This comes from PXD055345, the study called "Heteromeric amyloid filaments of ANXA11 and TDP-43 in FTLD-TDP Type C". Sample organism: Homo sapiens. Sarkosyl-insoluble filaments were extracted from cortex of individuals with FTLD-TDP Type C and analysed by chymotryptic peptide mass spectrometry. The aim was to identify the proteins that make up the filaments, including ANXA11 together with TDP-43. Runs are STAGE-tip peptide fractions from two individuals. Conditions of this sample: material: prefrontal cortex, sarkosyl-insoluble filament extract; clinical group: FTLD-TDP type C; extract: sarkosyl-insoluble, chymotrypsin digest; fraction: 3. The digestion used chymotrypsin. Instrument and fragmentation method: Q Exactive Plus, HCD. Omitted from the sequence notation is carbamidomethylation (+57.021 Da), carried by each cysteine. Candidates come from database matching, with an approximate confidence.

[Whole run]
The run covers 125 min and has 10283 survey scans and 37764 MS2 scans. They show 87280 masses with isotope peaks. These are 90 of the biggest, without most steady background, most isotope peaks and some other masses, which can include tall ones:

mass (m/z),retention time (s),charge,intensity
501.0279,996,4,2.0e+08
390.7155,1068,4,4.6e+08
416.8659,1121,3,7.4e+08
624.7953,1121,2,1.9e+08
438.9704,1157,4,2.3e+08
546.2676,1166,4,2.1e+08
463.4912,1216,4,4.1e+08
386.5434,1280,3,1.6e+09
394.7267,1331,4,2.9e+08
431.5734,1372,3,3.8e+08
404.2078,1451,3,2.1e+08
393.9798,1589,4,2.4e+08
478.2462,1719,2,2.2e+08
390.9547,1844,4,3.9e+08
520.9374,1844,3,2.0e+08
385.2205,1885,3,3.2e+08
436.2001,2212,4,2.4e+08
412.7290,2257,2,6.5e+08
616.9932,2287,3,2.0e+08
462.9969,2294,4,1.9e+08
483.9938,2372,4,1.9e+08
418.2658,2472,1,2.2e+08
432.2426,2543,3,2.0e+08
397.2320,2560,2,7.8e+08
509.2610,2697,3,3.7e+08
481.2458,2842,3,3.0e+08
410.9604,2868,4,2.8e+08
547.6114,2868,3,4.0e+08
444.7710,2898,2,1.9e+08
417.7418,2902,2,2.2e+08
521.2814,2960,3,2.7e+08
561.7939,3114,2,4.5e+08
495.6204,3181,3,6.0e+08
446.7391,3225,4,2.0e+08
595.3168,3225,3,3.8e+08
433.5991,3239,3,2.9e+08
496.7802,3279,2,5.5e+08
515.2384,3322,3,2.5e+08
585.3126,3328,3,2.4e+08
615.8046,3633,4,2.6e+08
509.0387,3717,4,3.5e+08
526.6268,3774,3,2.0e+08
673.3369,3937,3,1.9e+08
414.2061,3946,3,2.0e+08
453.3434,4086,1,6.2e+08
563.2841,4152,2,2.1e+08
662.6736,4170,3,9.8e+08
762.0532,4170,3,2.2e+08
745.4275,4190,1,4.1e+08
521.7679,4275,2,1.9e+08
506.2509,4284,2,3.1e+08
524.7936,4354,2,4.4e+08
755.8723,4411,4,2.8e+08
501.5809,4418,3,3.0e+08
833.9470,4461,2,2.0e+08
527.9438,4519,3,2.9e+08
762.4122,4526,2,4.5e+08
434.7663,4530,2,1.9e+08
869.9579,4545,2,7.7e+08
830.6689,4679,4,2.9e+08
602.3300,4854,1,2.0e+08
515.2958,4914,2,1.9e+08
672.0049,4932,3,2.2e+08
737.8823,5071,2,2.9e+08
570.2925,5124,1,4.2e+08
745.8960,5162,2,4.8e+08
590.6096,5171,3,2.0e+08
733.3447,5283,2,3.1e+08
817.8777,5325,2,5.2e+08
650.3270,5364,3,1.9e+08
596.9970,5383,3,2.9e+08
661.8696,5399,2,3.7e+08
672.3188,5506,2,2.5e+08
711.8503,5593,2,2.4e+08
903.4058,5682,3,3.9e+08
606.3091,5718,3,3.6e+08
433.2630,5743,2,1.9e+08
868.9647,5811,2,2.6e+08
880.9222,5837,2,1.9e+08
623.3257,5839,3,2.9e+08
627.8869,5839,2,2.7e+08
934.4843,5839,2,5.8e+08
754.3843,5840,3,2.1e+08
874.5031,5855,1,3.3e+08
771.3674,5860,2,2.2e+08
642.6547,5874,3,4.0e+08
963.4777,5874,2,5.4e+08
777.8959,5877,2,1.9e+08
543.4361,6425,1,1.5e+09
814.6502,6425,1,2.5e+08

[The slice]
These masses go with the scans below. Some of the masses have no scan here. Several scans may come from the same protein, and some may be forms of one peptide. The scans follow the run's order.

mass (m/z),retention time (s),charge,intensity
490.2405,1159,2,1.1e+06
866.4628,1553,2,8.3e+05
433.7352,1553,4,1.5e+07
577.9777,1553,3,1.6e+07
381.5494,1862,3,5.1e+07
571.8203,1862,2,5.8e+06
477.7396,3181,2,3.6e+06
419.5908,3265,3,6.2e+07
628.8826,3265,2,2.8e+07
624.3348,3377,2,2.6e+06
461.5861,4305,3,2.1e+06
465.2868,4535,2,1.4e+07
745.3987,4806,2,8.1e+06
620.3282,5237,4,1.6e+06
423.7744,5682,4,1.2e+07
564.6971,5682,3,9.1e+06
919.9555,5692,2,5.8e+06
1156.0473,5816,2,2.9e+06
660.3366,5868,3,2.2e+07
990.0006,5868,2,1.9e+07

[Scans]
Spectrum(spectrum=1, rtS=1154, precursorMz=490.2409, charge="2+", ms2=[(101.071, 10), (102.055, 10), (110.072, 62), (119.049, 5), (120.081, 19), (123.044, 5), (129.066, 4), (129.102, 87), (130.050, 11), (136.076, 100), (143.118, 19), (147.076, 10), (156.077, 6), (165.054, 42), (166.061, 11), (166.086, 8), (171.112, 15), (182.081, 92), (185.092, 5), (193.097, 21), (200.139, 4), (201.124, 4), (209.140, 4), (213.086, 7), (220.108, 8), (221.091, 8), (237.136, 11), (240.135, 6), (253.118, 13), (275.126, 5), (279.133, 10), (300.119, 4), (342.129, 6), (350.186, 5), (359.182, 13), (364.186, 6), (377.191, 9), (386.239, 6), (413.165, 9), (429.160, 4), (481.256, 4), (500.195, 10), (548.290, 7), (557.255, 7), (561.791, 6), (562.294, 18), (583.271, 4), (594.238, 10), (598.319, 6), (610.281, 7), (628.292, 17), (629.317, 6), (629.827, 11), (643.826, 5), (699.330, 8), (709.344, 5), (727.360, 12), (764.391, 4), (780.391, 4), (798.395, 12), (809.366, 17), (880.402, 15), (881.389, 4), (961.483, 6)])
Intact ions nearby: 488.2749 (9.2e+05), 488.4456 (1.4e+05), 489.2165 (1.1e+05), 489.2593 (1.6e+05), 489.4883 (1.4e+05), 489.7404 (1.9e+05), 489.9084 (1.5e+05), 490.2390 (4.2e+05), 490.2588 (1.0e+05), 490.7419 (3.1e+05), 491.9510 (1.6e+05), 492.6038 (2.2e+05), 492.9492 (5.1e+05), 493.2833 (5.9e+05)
Assignments: y1 (182.081), y2 (253.118), y5 (594.238), y7 (809.366), y8 (880.402), b2 (171.112), b4 (386.239), b6 (598.319), b7 (727.360), b7^2+ (364.186), b8 (798.395), b7-H2O (709.344), b8-H2O (780.391), a2 (143.118), internal SPD (300.119), internal PDE (342.129), internal PDEA (413.165), internal SPDE (429.160), imm. E (102.055), imm. Y (136.076)
Best candidate: VAKSPDEAY (95%)

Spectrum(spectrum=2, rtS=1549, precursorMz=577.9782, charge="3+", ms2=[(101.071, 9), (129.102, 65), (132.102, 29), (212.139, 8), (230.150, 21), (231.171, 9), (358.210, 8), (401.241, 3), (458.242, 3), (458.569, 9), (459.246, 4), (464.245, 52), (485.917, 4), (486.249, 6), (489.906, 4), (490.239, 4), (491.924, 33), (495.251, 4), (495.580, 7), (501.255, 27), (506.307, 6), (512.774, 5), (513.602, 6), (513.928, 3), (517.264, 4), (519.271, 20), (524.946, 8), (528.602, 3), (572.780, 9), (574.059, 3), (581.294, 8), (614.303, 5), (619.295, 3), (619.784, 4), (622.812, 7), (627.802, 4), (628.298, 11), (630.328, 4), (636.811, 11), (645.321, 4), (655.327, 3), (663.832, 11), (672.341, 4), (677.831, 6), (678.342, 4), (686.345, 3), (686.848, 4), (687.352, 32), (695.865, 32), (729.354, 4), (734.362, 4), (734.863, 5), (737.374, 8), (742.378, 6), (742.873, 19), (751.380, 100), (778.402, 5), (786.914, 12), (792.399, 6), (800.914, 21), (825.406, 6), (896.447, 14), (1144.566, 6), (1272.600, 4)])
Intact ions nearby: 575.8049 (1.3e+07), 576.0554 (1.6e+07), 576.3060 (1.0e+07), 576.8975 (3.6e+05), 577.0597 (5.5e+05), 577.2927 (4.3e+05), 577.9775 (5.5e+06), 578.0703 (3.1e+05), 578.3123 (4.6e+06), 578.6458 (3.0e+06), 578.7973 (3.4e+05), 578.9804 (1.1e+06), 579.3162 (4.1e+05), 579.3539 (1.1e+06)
Assignments: y1 (132.102), y2 (231.171), b2 (230.150), b3 (358.210), b6 (645.321), b11^2+ (630.328), b12^2+ (687.352), b13^2+ (751.380), b14^2+ (800.914), y6-NH3 (729.354), b2-H2O (212.139), b6-NH3 (628.298), b12-H2O^2+ (678.342), b13-H2O^2+ (742.378), b13-NH3^2+ (742.873), b14-NH3^2+ (792.399), imm. Q (101.071)
Best candidate: TKQTGEKGRICNQVL (99%)

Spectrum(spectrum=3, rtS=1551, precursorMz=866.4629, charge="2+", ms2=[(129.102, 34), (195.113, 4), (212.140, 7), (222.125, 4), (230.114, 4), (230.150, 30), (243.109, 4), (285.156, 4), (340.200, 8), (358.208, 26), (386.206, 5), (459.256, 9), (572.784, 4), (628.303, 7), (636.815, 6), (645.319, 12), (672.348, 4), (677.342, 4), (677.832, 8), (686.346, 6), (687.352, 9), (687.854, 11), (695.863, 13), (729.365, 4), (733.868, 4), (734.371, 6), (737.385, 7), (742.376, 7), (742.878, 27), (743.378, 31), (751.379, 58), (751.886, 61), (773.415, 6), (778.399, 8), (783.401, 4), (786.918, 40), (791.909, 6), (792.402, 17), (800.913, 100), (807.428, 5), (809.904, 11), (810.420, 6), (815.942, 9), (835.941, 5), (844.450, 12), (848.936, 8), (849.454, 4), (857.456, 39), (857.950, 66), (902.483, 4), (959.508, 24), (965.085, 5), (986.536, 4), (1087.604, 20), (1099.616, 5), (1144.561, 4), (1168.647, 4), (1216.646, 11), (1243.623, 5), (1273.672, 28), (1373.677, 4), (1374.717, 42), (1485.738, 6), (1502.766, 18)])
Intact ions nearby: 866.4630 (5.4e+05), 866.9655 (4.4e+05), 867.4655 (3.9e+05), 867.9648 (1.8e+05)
Same neutral mass as scan 2, in a different charge state and at about the same time. Shared peaks include scan 2's b2, b3, b6, b12^2+, b13^2+ and b14^2+.
Assignments: y7 (902.483), y8 (959.508), y9 (1087.604), y10 (1216.646), y11 (1273.672), y12 (1374.717), y12^2+ (687.854), y13 (1502.766), y13^2+ (751.886), y14^2+ (815.942), b2 (230.150), b3 (358.208), b4 (459.256), b6 (645.319), b7 (773.415), b9 (986.536), b10 (1099.616), b12^2+ (687.352), b13^2+ (751.379), b14^2+ (800.913), y6-NH3 (729.365), y13-NH3 (1485.738), y13-NH3^2+ (743.378), y14-NH3^2+ (807.428), b2-H2O (212.140), b3-H2O (340.200), b13-H2O^2+ (742.376), b14-H2O^2+ (791.909), b14-NH3^2+ (792.402), parent-H2O^2+ (857.456), parent-NH3^2+ (857.950), internal QT (230.114), internal NQ (243.109)
Best candidate: TKQTGEKGRICNQVL (99%)

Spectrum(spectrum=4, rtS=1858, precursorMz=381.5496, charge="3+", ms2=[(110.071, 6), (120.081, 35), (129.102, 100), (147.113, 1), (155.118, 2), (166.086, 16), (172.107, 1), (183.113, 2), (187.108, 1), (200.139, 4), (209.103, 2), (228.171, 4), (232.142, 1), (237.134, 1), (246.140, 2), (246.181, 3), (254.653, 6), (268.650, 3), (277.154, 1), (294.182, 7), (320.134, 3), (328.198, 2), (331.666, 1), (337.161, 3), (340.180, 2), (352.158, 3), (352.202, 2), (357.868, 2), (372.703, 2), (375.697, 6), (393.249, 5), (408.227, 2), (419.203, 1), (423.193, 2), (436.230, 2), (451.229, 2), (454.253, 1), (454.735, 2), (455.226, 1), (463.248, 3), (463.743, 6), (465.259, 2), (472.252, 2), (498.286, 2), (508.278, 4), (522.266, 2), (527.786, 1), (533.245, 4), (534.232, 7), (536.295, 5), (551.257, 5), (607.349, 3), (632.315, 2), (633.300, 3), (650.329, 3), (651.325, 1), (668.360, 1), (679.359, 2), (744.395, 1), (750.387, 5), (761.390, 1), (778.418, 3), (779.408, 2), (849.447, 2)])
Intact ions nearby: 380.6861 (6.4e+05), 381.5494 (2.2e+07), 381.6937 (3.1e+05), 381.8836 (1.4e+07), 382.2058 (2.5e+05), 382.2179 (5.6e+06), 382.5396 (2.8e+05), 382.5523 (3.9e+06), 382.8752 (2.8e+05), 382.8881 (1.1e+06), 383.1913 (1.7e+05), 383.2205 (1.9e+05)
Assignments: y1 (166.086), y2 (294.182), y3 (393.249), y4 (508.278), y5 (607.349), y6 (744.395), y6^2+ (372.703), y7^2+ (408.227), y8^2+ (472.252), y9^3+ (357.868), b2 (200.139), b3 (328.198), b5 (536.295), b5^2+ (268.650), b7 (750.387), b7^2+ (375.697), b8 (849.447), y2-NH3 (277.154), y8-H2O^2+ (463.248), y8-NH3^2+ (463.743), y9-NH3^2+ (527.786), b2-NH3 (183.113), internal QAH (337.161), internal QAHV (436.230), internal HVDV (451.229), internal KQAH (465.259), imm. H (110.071), imm. F (120.081)
Best candidate: AKQAHVDVKF (99%)

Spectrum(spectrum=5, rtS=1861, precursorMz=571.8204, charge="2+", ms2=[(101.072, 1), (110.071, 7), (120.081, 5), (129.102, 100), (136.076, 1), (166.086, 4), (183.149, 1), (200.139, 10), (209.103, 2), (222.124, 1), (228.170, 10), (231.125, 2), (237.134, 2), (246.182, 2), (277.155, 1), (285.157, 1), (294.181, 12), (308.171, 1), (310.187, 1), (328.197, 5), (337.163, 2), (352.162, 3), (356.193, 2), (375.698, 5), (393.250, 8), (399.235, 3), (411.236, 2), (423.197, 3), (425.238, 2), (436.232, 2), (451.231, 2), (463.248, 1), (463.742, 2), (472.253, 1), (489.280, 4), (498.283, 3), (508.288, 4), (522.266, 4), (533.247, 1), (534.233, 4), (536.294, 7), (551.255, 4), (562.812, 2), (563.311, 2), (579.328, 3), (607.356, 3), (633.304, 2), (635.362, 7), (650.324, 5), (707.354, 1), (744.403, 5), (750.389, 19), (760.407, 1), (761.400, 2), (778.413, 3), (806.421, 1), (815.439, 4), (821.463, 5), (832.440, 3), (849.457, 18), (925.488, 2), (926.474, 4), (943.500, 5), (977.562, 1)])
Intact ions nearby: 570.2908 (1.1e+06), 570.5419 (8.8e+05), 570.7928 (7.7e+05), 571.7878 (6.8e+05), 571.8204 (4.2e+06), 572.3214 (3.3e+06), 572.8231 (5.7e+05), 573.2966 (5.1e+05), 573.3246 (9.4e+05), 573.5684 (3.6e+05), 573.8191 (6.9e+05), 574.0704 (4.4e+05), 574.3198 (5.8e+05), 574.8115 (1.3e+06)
Same neutral mass as scan 4, in a different charge state and at about the same time. The peaks in common include that scan's b7, b7^2+, b8, y1, y2, y3, y6 and y8^2+.
Assignments: y1 (166.086), y2 (294.181), y3 (393.250), y6 (744.403), y7 (815.439), y8 (943.500), y8^2+ (472.253), b2 (200.139), b3 (328.197), b4 (399.235), b5 (536.294), b6 (635.362), b7 (750.389), b7^2+ (375.698), b8 (849.457), b9^2+ (489.280), y2-NH3 (277.155), y8-H2O (925.488), y8-NH3 (926.474), y8-H2O^2+ (463.248), y8-NH3^2+ (463.742), b3-H2O (310.187), a8 (821.463), parent-H2O^2+ (562.812), parent-NH3^2+ (563.311), internal AH (209.103), internal VK (228.170), internal HV (237.134), internal AHV (308.171), internal QAH (337.163), internal HVD (352.162), internal AHVD (423.197), internal QAHV (436.232), internal HVDV (451.231), imm. Q (101.072), imm. H (110.071), imm. F (120.081)
Best candidate: AKQAHVDVKF (99%)

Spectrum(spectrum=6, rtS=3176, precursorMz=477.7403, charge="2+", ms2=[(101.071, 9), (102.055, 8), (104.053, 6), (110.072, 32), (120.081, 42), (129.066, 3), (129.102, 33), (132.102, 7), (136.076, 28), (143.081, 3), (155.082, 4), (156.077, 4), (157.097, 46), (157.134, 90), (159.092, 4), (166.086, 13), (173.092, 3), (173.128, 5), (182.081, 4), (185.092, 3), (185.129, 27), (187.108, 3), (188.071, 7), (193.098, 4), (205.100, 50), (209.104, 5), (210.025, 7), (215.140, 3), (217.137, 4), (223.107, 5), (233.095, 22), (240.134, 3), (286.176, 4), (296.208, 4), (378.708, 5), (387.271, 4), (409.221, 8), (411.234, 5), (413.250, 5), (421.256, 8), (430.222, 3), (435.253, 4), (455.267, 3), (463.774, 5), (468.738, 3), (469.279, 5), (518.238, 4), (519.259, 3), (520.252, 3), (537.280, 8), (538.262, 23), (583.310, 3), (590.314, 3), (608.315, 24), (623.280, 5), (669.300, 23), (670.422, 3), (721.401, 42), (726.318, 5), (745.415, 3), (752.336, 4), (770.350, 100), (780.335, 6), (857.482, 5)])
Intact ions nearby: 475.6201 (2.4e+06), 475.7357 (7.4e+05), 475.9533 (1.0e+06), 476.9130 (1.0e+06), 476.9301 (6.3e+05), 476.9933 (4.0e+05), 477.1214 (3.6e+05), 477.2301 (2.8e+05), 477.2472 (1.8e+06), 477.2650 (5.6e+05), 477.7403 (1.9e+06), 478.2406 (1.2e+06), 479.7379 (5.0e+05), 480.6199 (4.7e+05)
Assignments: y1 (166.086), y3 (409.221), y4 (538.262), y5 (669.300), y6 (770.350), b2 (185.129), b3 (286.176), y4-H2O (520.252), y6-H2O (752.336), a2 (157.134), parent-H2O^2+ (468.738), internal TM-CO (205.100), internal IT (215.140), internal TM (233.095), internal TMER (518.238), imm. E (102.055), imm. M (104.053), imm. F (120.081)
Best candidate: AITMERSF (99%)

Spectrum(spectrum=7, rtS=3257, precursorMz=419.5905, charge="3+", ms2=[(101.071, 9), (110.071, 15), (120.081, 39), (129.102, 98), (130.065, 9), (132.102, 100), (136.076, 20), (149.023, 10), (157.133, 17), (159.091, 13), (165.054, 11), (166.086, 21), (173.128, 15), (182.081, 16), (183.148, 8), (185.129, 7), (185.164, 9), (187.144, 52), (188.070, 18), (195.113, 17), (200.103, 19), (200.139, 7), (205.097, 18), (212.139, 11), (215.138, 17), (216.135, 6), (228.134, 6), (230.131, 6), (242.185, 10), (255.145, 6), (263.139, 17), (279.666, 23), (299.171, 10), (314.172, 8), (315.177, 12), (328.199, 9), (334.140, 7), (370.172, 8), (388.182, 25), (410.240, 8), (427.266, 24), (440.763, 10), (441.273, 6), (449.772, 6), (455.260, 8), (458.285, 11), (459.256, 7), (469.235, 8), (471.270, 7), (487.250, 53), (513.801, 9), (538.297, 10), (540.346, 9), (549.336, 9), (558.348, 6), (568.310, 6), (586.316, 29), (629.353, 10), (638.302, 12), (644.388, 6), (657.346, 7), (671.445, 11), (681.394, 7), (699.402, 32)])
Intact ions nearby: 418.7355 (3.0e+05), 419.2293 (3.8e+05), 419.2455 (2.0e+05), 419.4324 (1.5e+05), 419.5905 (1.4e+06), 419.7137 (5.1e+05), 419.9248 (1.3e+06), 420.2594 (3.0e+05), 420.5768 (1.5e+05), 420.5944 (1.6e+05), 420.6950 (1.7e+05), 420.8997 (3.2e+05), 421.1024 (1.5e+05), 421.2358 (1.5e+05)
Assignments: y1 (132.102), y6 (671.445), b4 (388.182), b5 (487.250), b6 (586.316), b7 (699.402), b9^2+ (449.772), b10^2+ (513.801), b3-H2O (255.145), b4-H2O (370.172), b6-H2O (568.310), b7-H2O (681.394), b9-H2O^2+ (440.763), a5 (459.256), internal AQV (299.171), internal DVV (314.172), internal KAQ (328.199), internal KAQV (427.266), imm. Q (101.071)
Best candidate: GSKDVVIKAQVL (99%)

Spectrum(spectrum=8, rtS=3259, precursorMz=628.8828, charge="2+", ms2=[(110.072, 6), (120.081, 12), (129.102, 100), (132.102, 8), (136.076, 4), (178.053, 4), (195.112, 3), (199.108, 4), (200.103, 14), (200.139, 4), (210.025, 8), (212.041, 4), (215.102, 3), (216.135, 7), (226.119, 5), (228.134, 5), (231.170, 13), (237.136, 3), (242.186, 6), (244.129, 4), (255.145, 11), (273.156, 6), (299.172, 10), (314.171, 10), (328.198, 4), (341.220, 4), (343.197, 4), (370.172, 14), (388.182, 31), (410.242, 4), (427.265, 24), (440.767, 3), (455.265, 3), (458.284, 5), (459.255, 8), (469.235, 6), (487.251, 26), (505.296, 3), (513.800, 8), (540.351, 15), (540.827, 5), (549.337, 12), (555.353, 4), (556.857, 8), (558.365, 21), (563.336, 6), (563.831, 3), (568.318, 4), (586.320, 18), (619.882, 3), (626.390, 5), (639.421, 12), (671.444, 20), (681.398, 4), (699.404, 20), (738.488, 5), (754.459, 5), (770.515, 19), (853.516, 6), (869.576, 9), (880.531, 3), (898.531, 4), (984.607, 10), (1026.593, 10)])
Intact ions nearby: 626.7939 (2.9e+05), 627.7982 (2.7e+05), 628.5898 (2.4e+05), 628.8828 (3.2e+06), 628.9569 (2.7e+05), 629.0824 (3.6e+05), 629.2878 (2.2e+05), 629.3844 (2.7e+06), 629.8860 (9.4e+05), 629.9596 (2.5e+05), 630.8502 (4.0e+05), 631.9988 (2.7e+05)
The same neutral mass as scan 7, in a different charge state and at about the same time. The peaks in common include scan 7's b4, b5, b6, b7, b10^2+, y1 and y6.
Assignments: y1 (132.102), y2 (231.170), y5 (558.365), y6 (671.444), y7 (770.515), y8 (869.576), y9 (984.607), y10^2+ (556.857), b3 (273.156), b4 (388.182), b5 (487.251), b6 (586.320), b7 (699.404), b9 (898.531), b10 (1026.593), b10^2+ (513.800), b11^2+ (563.336), y3-H2O (341.220), b3-H2O (255.145), b4-H2O (370.172), b7-H2O (681.398), b9-H2O (880.531), b9-H2O^2+ (440.767), a5 (459.255), parent-H2O^2+ (619.882), internal AQ (200.103), internal KA (200.139), internal DV (215.102), internal SK (216.135), internal QV (228.134), internal IK (242.186), internal KD (244.129), internal AQV (299.172), internal DVV (314.171), internal KAQ (328.198), internal KDV (343.197), internal KAQV (427.265)
Best candidate: GSKDVVIKAQVL (99%)

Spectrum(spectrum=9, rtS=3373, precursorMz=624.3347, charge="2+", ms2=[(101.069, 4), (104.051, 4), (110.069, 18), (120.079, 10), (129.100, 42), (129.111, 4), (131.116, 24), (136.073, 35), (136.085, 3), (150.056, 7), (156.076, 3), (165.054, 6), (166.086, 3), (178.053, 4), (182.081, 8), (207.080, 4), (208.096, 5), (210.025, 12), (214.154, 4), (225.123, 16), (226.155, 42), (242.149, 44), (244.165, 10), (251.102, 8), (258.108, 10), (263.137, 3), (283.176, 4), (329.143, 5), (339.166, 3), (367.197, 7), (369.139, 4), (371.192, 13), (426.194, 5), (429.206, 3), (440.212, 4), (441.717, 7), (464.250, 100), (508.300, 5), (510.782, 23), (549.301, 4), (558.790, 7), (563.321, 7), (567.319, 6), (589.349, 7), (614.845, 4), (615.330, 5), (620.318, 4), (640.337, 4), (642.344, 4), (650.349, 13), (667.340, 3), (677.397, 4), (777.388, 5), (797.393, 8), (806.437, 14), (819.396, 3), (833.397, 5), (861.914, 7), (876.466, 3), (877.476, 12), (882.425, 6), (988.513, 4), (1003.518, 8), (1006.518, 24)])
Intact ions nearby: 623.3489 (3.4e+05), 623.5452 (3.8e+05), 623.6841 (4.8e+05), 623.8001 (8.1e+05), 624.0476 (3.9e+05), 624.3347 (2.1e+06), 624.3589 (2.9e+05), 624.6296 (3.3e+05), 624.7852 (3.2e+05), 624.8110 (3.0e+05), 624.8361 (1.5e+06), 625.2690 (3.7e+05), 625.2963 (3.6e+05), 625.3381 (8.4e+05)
Assignments: y1 (182.081), y3 (367.197), y4 (464.250), y5 (563.321), y6 (650.349), y8 (806.437), y9 (877.476), y10 (1006.518), b2 (242.149), b3 (371.192), y10-H2O (988.513), y11-H2O^2+ (558.790), b2-NH3 (225.123), b7-H2O (667.340), a2 (214.154), parent-H2O^2+ (615.330), internal PK (226.155), internal QE (258.108), internal PKG (283.176), internal QEA (329.143), imm. Q (101.069), imm. Y (136.073)
Best candidate: LQEAGVSVPKGY (99%)

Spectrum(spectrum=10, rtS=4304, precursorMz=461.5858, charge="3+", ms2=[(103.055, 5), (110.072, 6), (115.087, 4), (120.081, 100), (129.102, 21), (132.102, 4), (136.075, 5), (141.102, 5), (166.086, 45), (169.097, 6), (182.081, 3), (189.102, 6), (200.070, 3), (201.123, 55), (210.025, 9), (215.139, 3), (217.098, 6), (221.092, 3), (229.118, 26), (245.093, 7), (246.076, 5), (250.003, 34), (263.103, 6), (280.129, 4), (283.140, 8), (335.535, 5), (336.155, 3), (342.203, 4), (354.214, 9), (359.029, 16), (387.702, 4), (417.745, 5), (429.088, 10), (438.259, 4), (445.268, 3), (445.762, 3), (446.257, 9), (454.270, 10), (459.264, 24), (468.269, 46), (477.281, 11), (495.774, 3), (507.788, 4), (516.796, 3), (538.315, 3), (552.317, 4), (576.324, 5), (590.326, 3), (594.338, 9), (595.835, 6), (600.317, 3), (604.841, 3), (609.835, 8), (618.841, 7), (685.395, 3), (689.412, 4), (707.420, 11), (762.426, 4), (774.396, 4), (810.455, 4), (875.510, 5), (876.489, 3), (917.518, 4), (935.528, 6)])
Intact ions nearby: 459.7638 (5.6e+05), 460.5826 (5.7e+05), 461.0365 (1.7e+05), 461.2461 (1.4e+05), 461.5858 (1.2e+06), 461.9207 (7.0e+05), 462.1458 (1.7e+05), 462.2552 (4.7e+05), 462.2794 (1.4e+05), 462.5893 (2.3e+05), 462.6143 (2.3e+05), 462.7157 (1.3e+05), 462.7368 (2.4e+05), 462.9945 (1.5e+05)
Assignments: y1 (166.086), y2 (280.129), b2 (229.118), b3 (342.203), b8^2+ (417.745), b9 (935.528), b9^2+ (468.269), b10^2+ (516.796), b11^2+ (552.317), y2-NH3 (263.103), b9-H2O (917.518), b9-H2O^2+ (459.264), b10-H2O^2+ (507.788), a2 (201.123), internal PA-CO (141.102), internal PA (169.097), internal PAN (283.140), imm. H (110.072), imm. F (120.081)
Best candidate: DIIKLHGGTPANF (99%)

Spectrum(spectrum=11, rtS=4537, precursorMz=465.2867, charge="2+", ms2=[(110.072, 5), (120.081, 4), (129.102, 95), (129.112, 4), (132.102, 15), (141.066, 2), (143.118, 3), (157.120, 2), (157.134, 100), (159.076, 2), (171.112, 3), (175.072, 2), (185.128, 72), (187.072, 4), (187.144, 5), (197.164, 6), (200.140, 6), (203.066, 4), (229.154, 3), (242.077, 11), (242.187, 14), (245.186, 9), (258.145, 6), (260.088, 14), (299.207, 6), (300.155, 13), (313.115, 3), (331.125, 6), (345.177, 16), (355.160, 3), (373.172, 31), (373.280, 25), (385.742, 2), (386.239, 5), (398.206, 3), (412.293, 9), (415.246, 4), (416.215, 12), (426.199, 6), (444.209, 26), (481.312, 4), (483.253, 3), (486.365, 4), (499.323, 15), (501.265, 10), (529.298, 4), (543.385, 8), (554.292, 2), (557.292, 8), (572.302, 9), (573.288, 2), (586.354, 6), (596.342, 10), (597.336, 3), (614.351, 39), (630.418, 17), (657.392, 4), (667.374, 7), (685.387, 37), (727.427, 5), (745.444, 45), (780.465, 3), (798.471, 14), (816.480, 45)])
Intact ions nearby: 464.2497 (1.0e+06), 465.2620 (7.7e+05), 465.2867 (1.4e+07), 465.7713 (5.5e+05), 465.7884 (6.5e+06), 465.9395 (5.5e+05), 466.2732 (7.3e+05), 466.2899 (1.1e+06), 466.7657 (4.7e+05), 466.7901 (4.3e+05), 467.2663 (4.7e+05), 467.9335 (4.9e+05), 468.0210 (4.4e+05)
Assignments: y1 (132.102), y2 (245.186), y3 (373.280), y4 (486.365), y5 (543.385), y6 (630.418), y7 (745.444), y8 (816.480), b2 (185.128), b3 (300.155), b5 (444.209), b6 (557.292), b7 (685.387), b8 (798.471), y7-H2O (727.427), b5-H2O (426.199), b7-H2O (667.374), b8-H2O (780.465), a2 (157.134), a5 (416.215), a6 (529.298), a7 (657.392), internal GL-CO (143.118), internal AD-CO (159.076), internal GL (171.112), internal DS-CO (175.072), internal AD (187.072), internal DS (203.066), internal DSG-H2O (242.077), internal LK (242.187), internal SGL (258.145), internal DSG (260.088), internal GLK (299.207), internal ADSG (331.125), internal DSGL (373.172), internal SGLK (386.239), internal GLKI (412.293)
Best candidate: IADSGLKIL (99%)

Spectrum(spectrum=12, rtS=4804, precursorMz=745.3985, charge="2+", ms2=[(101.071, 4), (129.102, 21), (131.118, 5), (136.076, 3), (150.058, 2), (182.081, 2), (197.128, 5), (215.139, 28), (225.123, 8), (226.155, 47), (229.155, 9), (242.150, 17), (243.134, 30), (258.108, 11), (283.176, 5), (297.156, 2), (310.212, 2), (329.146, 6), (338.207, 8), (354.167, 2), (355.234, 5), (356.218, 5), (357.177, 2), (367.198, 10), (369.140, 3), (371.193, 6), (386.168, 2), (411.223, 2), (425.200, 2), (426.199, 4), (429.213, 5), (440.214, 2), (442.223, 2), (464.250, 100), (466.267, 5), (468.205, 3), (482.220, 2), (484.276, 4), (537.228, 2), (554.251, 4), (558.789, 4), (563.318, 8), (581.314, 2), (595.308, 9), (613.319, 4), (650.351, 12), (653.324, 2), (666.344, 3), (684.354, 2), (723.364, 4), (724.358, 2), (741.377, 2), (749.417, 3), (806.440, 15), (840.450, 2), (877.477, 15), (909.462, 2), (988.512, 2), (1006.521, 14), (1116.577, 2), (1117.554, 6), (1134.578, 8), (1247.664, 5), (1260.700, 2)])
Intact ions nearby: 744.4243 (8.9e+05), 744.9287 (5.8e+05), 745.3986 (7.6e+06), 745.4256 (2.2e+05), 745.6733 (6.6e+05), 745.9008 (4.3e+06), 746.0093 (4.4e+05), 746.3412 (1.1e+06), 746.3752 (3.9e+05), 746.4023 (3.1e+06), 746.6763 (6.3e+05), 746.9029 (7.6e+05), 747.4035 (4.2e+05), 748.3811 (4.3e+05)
Against scan 9, this peptide measures about 242.13 Da heavier. The peaks in common include scan 9's y1, y3, y4, y5, y6, y8, y9 and y10. Moved by the same mass: scan 9's b2 to 484.276 (b4 here), b3 to 613.319 (b5 here).
Assignments: y1 (182.081), y3 (367.198), y4 (464.250), y5 (563.318), y6 (650.351), y7 (749.417), y8 (806.440), y9 (877.477), y10 (1006.521), y11 (1134.578), y12 (1247.664), b2 (243.134), b3 (356.218), b4 (484.276), b5 (613.319), b6 (684.354), b7 (741.377), b8 (840.450), y10-H2O (988.512), y11-H2O (1116.577), y11-NH3 (1117.554), y11-H2O^2+ (558.789), b2-H2O (225.123), b3-H2O (338.207), b4-H2O (466.267), b5-H2O (595.308), b6-H2O (666.344), b7-H2O (723.364), b7-NH3 (724.358), b9-H2O (909.462), a2 (215.139), internal VP (197.128), internal PK (226.155), internal LQ (242.150), internal QE (258.108), internal PKG (283.176), internal QEA (329.146), internal LLQ (355.234), internal EAGV (357.177), internal LQE (371.193), internal QEAG (386.168), imm. Q (101.071), imm. Y (136.076)
Best candidate: ELLQEAGVSVPKGY (99%)

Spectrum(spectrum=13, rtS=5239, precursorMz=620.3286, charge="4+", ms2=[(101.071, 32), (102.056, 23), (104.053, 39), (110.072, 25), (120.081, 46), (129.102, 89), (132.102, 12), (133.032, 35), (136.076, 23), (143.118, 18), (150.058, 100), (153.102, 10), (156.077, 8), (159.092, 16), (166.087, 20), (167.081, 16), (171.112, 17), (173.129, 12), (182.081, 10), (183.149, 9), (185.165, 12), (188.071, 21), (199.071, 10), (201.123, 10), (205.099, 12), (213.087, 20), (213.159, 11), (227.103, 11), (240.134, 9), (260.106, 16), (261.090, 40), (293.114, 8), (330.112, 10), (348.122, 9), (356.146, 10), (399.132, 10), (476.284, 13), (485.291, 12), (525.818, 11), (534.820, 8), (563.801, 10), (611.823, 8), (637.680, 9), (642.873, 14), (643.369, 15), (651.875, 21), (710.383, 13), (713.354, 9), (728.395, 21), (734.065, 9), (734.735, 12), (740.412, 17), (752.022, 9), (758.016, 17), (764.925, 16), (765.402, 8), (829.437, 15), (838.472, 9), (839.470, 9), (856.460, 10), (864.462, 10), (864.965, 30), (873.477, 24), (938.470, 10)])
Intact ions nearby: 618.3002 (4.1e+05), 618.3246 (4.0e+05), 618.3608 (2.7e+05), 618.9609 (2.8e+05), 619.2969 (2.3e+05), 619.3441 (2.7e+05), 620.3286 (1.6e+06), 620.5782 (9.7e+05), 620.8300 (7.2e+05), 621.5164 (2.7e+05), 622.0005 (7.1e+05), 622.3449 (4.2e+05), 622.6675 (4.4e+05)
Assignments: y1 (150.058), b8 (728.395), b10^2+ (485.291), b11^2+ (534.820), b13^2+ (651.875), b15^2+ (764.925), b16^2+ (829.437), b17^2+ (864.965), y2-H2O (260.106), y2-NH3 (261.090), y3-NH3 (348.122), b2-H2O (199.071), b8-H2O (710.383), b9-H2O (838.472), b9-NH3 (839.470), b10-H2O^2+ (476.284), b11-H2O^2+ (525.818), b13-H2O^2+ (642.873), a1 (102.056), internal GL-CO (143.118), internal GL (171.112), internal IV-CO (185.165), internal IV (213.159), internal PE (227.103), internal PEE (356.146), imm. Q (101.071), imm. M (104.053), imm. F (120.081), b13-H2O^2+ isotope (643.369)
Best candidate: ESGLKGGVKIVFSPEEAKAVSSQM (90%)

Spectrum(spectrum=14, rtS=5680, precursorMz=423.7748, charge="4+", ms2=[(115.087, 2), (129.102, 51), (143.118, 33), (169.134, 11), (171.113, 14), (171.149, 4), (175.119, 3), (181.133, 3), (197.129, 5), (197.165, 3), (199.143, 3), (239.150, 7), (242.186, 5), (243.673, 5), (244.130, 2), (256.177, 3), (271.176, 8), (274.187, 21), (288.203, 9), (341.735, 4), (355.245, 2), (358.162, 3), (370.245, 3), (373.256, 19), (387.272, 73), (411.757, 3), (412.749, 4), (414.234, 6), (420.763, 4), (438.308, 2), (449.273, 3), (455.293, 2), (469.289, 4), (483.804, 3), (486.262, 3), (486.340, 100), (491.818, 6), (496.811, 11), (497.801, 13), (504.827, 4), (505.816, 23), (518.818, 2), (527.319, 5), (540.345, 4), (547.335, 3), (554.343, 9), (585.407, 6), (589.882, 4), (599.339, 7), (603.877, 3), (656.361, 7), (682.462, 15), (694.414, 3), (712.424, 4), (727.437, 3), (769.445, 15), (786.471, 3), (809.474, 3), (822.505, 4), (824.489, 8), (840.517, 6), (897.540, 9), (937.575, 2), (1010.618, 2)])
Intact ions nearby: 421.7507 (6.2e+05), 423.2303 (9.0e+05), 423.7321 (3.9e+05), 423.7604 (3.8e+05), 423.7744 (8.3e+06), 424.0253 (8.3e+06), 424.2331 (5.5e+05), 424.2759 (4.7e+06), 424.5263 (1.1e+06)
Assignments: y2 (288.203), y3 (387.272), y4 (486.340), y4^2+ (243.673), y5 (585.407), y6 (682.462), y6^2+ (341.735), b2 (171.113), b4 (414.234), b5 (527.319), b6 (656.361), b7 (769.445), b8 (897.540), b8^2+ (449.273), b9 (1010.618), b9^2+ (505.816), b10^2+ (554.343), b11^2+ (603.877), y2-NH3 (271.176), y3-NH3 (370.245), b9-H2O^2+ (496.811), a2 (143.118), internal PV-CO (169.134), internal VV-CO (171.149), internal PV (197.129), internal VV (199.143), internal IK (242.186), internal KD (244.130), internal VR (256.177), internal VVR (355.245), internal DLE (358.162), internal KIPV (438.308)
Best candidate: AVKDLEIKIPVVVRL (99%)

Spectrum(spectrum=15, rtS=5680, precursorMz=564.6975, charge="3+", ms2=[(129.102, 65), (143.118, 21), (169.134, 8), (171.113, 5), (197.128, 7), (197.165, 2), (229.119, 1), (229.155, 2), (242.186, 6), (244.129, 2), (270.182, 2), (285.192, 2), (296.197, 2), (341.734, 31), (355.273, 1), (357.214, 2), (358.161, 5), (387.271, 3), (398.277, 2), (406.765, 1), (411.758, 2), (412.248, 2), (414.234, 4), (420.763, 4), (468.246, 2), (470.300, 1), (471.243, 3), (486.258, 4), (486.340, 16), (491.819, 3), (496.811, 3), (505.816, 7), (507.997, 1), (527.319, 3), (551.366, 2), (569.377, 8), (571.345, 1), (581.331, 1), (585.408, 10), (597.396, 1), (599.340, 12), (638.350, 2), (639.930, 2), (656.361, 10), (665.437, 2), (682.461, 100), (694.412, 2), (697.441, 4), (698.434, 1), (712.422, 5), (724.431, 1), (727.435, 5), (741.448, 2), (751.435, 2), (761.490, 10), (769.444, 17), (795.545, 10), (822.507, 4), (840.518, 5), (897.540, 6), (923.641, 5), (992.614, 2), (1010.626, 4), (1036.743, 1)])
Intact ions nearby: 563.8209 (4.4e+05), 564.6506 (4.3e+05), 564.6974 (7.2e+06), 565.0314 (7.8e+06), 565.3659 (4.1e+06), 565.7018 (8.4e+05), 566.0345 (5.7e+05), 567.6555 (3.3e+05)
The same neutral mass as scan 14, at another charge and at about the same time. Recurring here: scan 14's b8, b9, b9^2+, y3, y4, y5, y6 and y6^2+.
Assignments: y3 (387.271), y4 (486.340), y5 (585.408), y6 (682.461), y6^2+ (341.734), y7 (795.545), y7^2+ (398.277), y8 (923.641), y11^2+ (639.930), y12^2+ (697.441), y13^2+ (761.490), y13^3+ (507.997), b2 (171.113), b4 (414.234), b5 (527.319), b6 (656.361), b7 (769.444), b8 (897.540), b9 (1010.626), b9^2+ (505.816), y6-NH3 (665.437), b6-H2O (638.350), b7-H2O (751.435), b9-H2O (992.614), b9-H2O^2+ (496.811), a2 (143.118), a7 (741.448), internal PV-CO (169.134), internal PV (197.128), internal DL (229.119), internal IK (242.186), internal KD (244.129), internal PVV (296.197), internal IKI (355.273), internal KDL (357.214), internal DLE (358.161), internal DLEI (471.243), internal KDLE (486.258), internal PVVVR (551.366)
Best candidate: AVKDLEIKIPVVVRL (99%)

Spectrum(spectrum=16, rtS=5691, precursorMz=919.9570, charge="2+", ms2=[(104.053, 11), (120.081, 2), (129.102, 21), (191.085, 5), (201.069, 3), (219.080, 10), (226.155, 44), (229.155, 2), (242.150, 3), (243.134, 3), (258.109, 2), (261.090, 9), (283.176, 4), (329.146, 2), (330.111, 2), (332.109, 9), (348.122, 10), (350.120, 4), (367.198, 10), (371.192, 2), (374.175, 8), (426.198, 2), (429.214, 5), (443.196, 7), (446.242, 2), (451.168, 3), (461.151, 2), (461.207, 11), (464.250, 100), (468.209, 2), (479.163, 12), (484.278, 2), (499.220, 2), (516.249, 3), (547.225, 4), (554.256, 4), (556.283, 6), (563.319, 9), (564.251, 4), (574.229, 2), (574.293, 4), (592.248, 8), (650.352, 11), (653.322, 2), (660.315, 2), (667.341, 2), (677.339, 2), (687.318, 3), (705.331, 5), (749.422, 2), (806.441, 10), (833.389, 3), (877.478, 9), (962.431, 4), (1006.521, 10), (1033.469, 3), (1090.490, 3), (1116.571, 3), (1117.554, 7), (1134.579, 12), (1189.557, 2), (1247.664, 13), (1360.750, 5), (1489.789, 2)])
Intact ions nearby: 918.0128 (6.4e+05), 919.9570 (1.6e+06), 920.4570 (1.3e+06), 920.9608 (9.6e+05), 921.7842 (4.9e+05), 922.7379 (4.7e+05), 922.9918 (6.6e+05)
Relative to scan 12, this peptide measures about 349.12 Da heavier. Recurring here: that scan's y5, y6, y7, y8, y9, y10, y11 and y12. Moved by the same mass: scan 12's b2 to 592.248 (b5 here), b3 to 705.331 (b6 here), b4 to 833.389 (b7 here), b5 to 962.431 (b8 here), b6 to 1033.469 (b9 here).
Assignments: y3 (367.198), y4 (464.250), y5 (563.319), y6 (650.352), y7 (749.422), y8 (806.441), y9 (877.478), y10 (1006.521), y11 (1134.579), y12 (1247.664), y13 (1360.750), y14 (1489.789), b2 (219.080), b3 (350.120), b4 (479.163), b5 (592.248), b6 (705.331), b7 (833.389), b8 (962.431), b9 (1033.469), b10 (1090.490), b11 (1189.557), y4-H2O (446.242), y11-H2O (1116.571), y11-NH3 (1117.554), b2-H2O (201.069), b3-H2O (332.109), b4-H2O (461.151), b6-H2O (687.318), a2 (191.085), a4 (451.168), a5 (564.251), a6 (677.339), internal PK (226.155), internal LQ (242.150), internal EL (243.134), internal QE (258.109), internal ME (261.090), internal PKG (283.176), internal QEA (329.146), internal SME-H2O (330.111), internal SME (348.122), internal LQE (371.192), internal MEL (374.175), internal SMEL (461.207), internal ELLQ (484.278), imm. M (104.053)
Best candidate: MSMELLQEAGVSVPKGY (99%)

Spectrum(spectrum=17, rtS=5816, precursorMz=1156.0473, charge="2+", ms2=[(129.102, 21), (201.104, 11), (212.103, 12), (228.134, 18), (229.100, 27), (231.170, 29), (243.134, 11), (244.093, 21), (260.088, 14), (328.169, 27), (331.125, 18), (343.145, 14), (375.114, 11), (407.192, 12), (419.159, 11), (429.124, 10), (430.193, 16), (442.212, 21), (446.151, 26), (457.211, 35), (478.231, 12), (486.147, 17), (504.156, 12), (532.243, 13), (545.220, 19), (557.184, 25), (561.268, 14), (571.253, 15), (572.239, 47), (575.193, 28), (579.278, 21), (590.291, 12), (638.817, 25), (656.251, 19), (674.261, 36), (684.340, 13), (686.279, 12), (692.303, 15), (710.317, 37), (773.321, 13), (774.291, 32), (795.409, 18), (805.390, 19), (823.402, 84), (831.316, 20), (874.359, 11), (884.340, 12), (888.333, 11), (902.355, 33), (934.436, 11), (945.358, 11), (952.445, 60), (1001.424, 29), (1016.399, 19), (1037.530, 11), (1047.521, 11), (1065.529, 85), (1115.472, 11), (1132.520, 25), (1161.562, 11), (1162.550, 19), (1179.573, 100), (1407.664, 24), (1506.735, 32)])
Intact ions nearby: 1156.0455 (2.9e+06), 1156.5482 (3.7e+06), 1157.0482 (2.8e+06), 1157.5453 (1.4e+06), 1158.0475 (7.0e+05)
Assignments: y2 (231.170), y11 (1132.520), b3 (407.192), b4 (478.231), b5 (579.278), b6 (710.317), b7 (823.402), b8 (952.445), b9 (1065.529), b10 (1179.573), b10^2+ (590.291), b11^2+ (638.817), b12 (1407.664), b13 (1506.735), b5-H2O (561.268), b6-H2O (692.303), b7-H2O (805.390), b8-H2O (934.436), b9-H2O (1047.521), b10-H2O (1161.562), b10-NH3 (1162.550), a7 (795.409), a9 (1037.530), internal PM-CO (201.104), internal NP (212.103), internal IN (228.134), internal PM (229.100), internal IE (243.134), internal DGA (244.093), internal SDG (260.088), internal PMV (328.169), internal SDGA (331.125), internal NPM (343.145), internal DSDG (375.114), internal DATM (419.159), internal NPMV (442.212), internal PMVE (457.211), internal PMVED (572.239)
Best candidate: KYDATMIEINPMVEDSDGAVL (99%)

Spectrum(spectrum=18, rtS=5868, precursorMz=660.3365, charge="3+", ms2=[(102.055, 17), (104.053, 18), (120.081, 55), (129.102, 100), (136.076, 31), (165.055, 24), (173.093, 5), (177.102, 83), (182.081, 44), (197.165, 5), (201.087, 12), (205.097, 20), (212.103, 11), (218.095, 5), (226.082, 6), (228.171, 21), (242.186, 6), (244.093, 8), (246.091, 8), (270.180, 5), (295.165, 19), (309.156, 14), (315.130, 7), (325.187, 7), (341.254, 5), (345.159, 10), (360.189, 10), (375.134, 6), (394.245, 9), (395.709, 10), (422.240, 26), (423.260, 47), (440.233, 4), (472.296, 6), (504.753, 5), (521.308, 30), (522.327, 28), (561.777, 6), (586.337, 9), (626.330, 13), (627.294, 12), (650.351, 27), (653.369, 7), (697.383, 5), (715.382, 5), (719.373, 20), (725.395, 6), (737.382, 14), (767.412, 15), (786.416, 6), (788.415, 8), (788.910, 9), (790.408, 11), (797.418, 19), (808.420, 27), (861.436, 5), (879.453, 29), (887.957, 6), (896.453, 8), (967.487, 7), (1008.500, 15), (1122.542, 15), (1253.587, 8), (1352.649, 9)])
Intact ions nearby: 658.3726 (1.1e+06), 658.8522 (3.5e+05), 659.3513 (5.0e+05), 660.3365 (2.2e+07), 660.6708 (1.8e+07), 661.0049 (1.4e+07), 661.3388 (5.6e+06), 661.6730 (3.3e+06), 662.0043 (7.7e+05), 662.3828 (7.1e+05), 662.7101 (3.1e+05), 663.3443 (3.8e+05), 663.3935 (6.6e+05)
Assignments: y1 (182.081), y2 (295.165), y3 (423.260), y4 (522.327), y5 (653.369), y6 (767.412), y7 (896.453), y8 (967.487), y16^2+ (887.957), b2 (205.097), b6 (626.330), b7 (725.395), a2 (177.102), internal AE-CO (173.093), internal AE (201.087), internal PN (212.103), internal NM-CO (218.095), internal EN-H2O (226.082), internal VK (228.171), internal KL (242.186), internal EN (244.093), internal NM (246.091), internal PPN (309.156), internal AEN (315.130), internal PNI (325.187), internal VKL (341.254), internal NMV (345.159), internal ENM (375.134), internal PPNI (422.240), internal MVKL (472.296), internal PPNIV (521.308), internal PPNIVE (650.351), imm. E (102.055), imm. M (104.053), imm. F (120.081), imm. Y (136.076)
Best candidate: GFPPNIVESAAENMVKLY (99%)

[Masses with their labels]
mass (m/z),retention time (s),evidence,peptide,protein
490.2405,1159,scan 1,VAKSPDEAY,SUCLA2
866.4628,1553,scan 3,TKQTGEKGRICNQVL,SUCLA2
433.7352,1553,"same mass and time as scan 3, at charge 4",TKQTGEKGRICNQVL,SUCLA2
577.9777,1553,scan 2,TKQTGEKGRICNQVL,SUCLA2
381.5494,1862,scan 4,AKQAHVDVKF,SUCLA2
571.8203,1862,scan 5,AKQAHVDVKF,SUCLA2
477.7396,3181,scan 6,AITMERSF,SUCLA2
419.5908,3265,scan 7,GSKDVVIKAQVL,SUCLA2
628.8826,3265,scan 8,GSKDVVIKAQVL,SUCLA2
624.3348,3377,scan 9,LQEAGVSVPKGY,SUCLA2
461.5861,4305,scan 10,DIIKLHGGTPANF,SUCLA2
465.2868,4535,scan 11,IADSGLKIL,SUCLA2
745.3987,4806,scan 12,ELLQEAGVSVPKGY,SUCLA2
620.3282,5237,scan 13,ESGLKGGVKIVFSPEEAKAVSSQM,SUCLA2
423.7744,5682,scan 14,AVKDLEIKIPVVVRL,SUCLA2
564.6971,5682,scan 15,AVKDLEIKIPVVVRL,SUCLA2
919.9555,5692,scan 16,MSMELLQEAGVSVPKGY,SUCLA2
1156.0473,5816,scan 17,KYDATMIEINPMVEDSDGAVL,SUCLA2
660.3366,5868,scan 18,GFPPNIVESAAENMVKLY,SUCLA2
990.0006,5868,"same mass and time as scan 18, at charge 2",GFPPNIVESAAENMVKLY,SUCLA2

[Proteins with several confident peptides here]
- Scans 1, 2, 3, 4, 5, 6, 7, 8, 9, 10, 11, 12, 13, 14, 15, 16, 17 and 18: 14 peptides of Succinate--CoA ligase [ADP-forming] subunit beta, mitochondrial (SUCLA2, Q9P2R7). These scans cover residues 59-84, 91-102, 112-135, 142-156, 170-177, 227-244, 249-269, 333-345, 394-408, 420-428 and 450-459 of its 463 residues.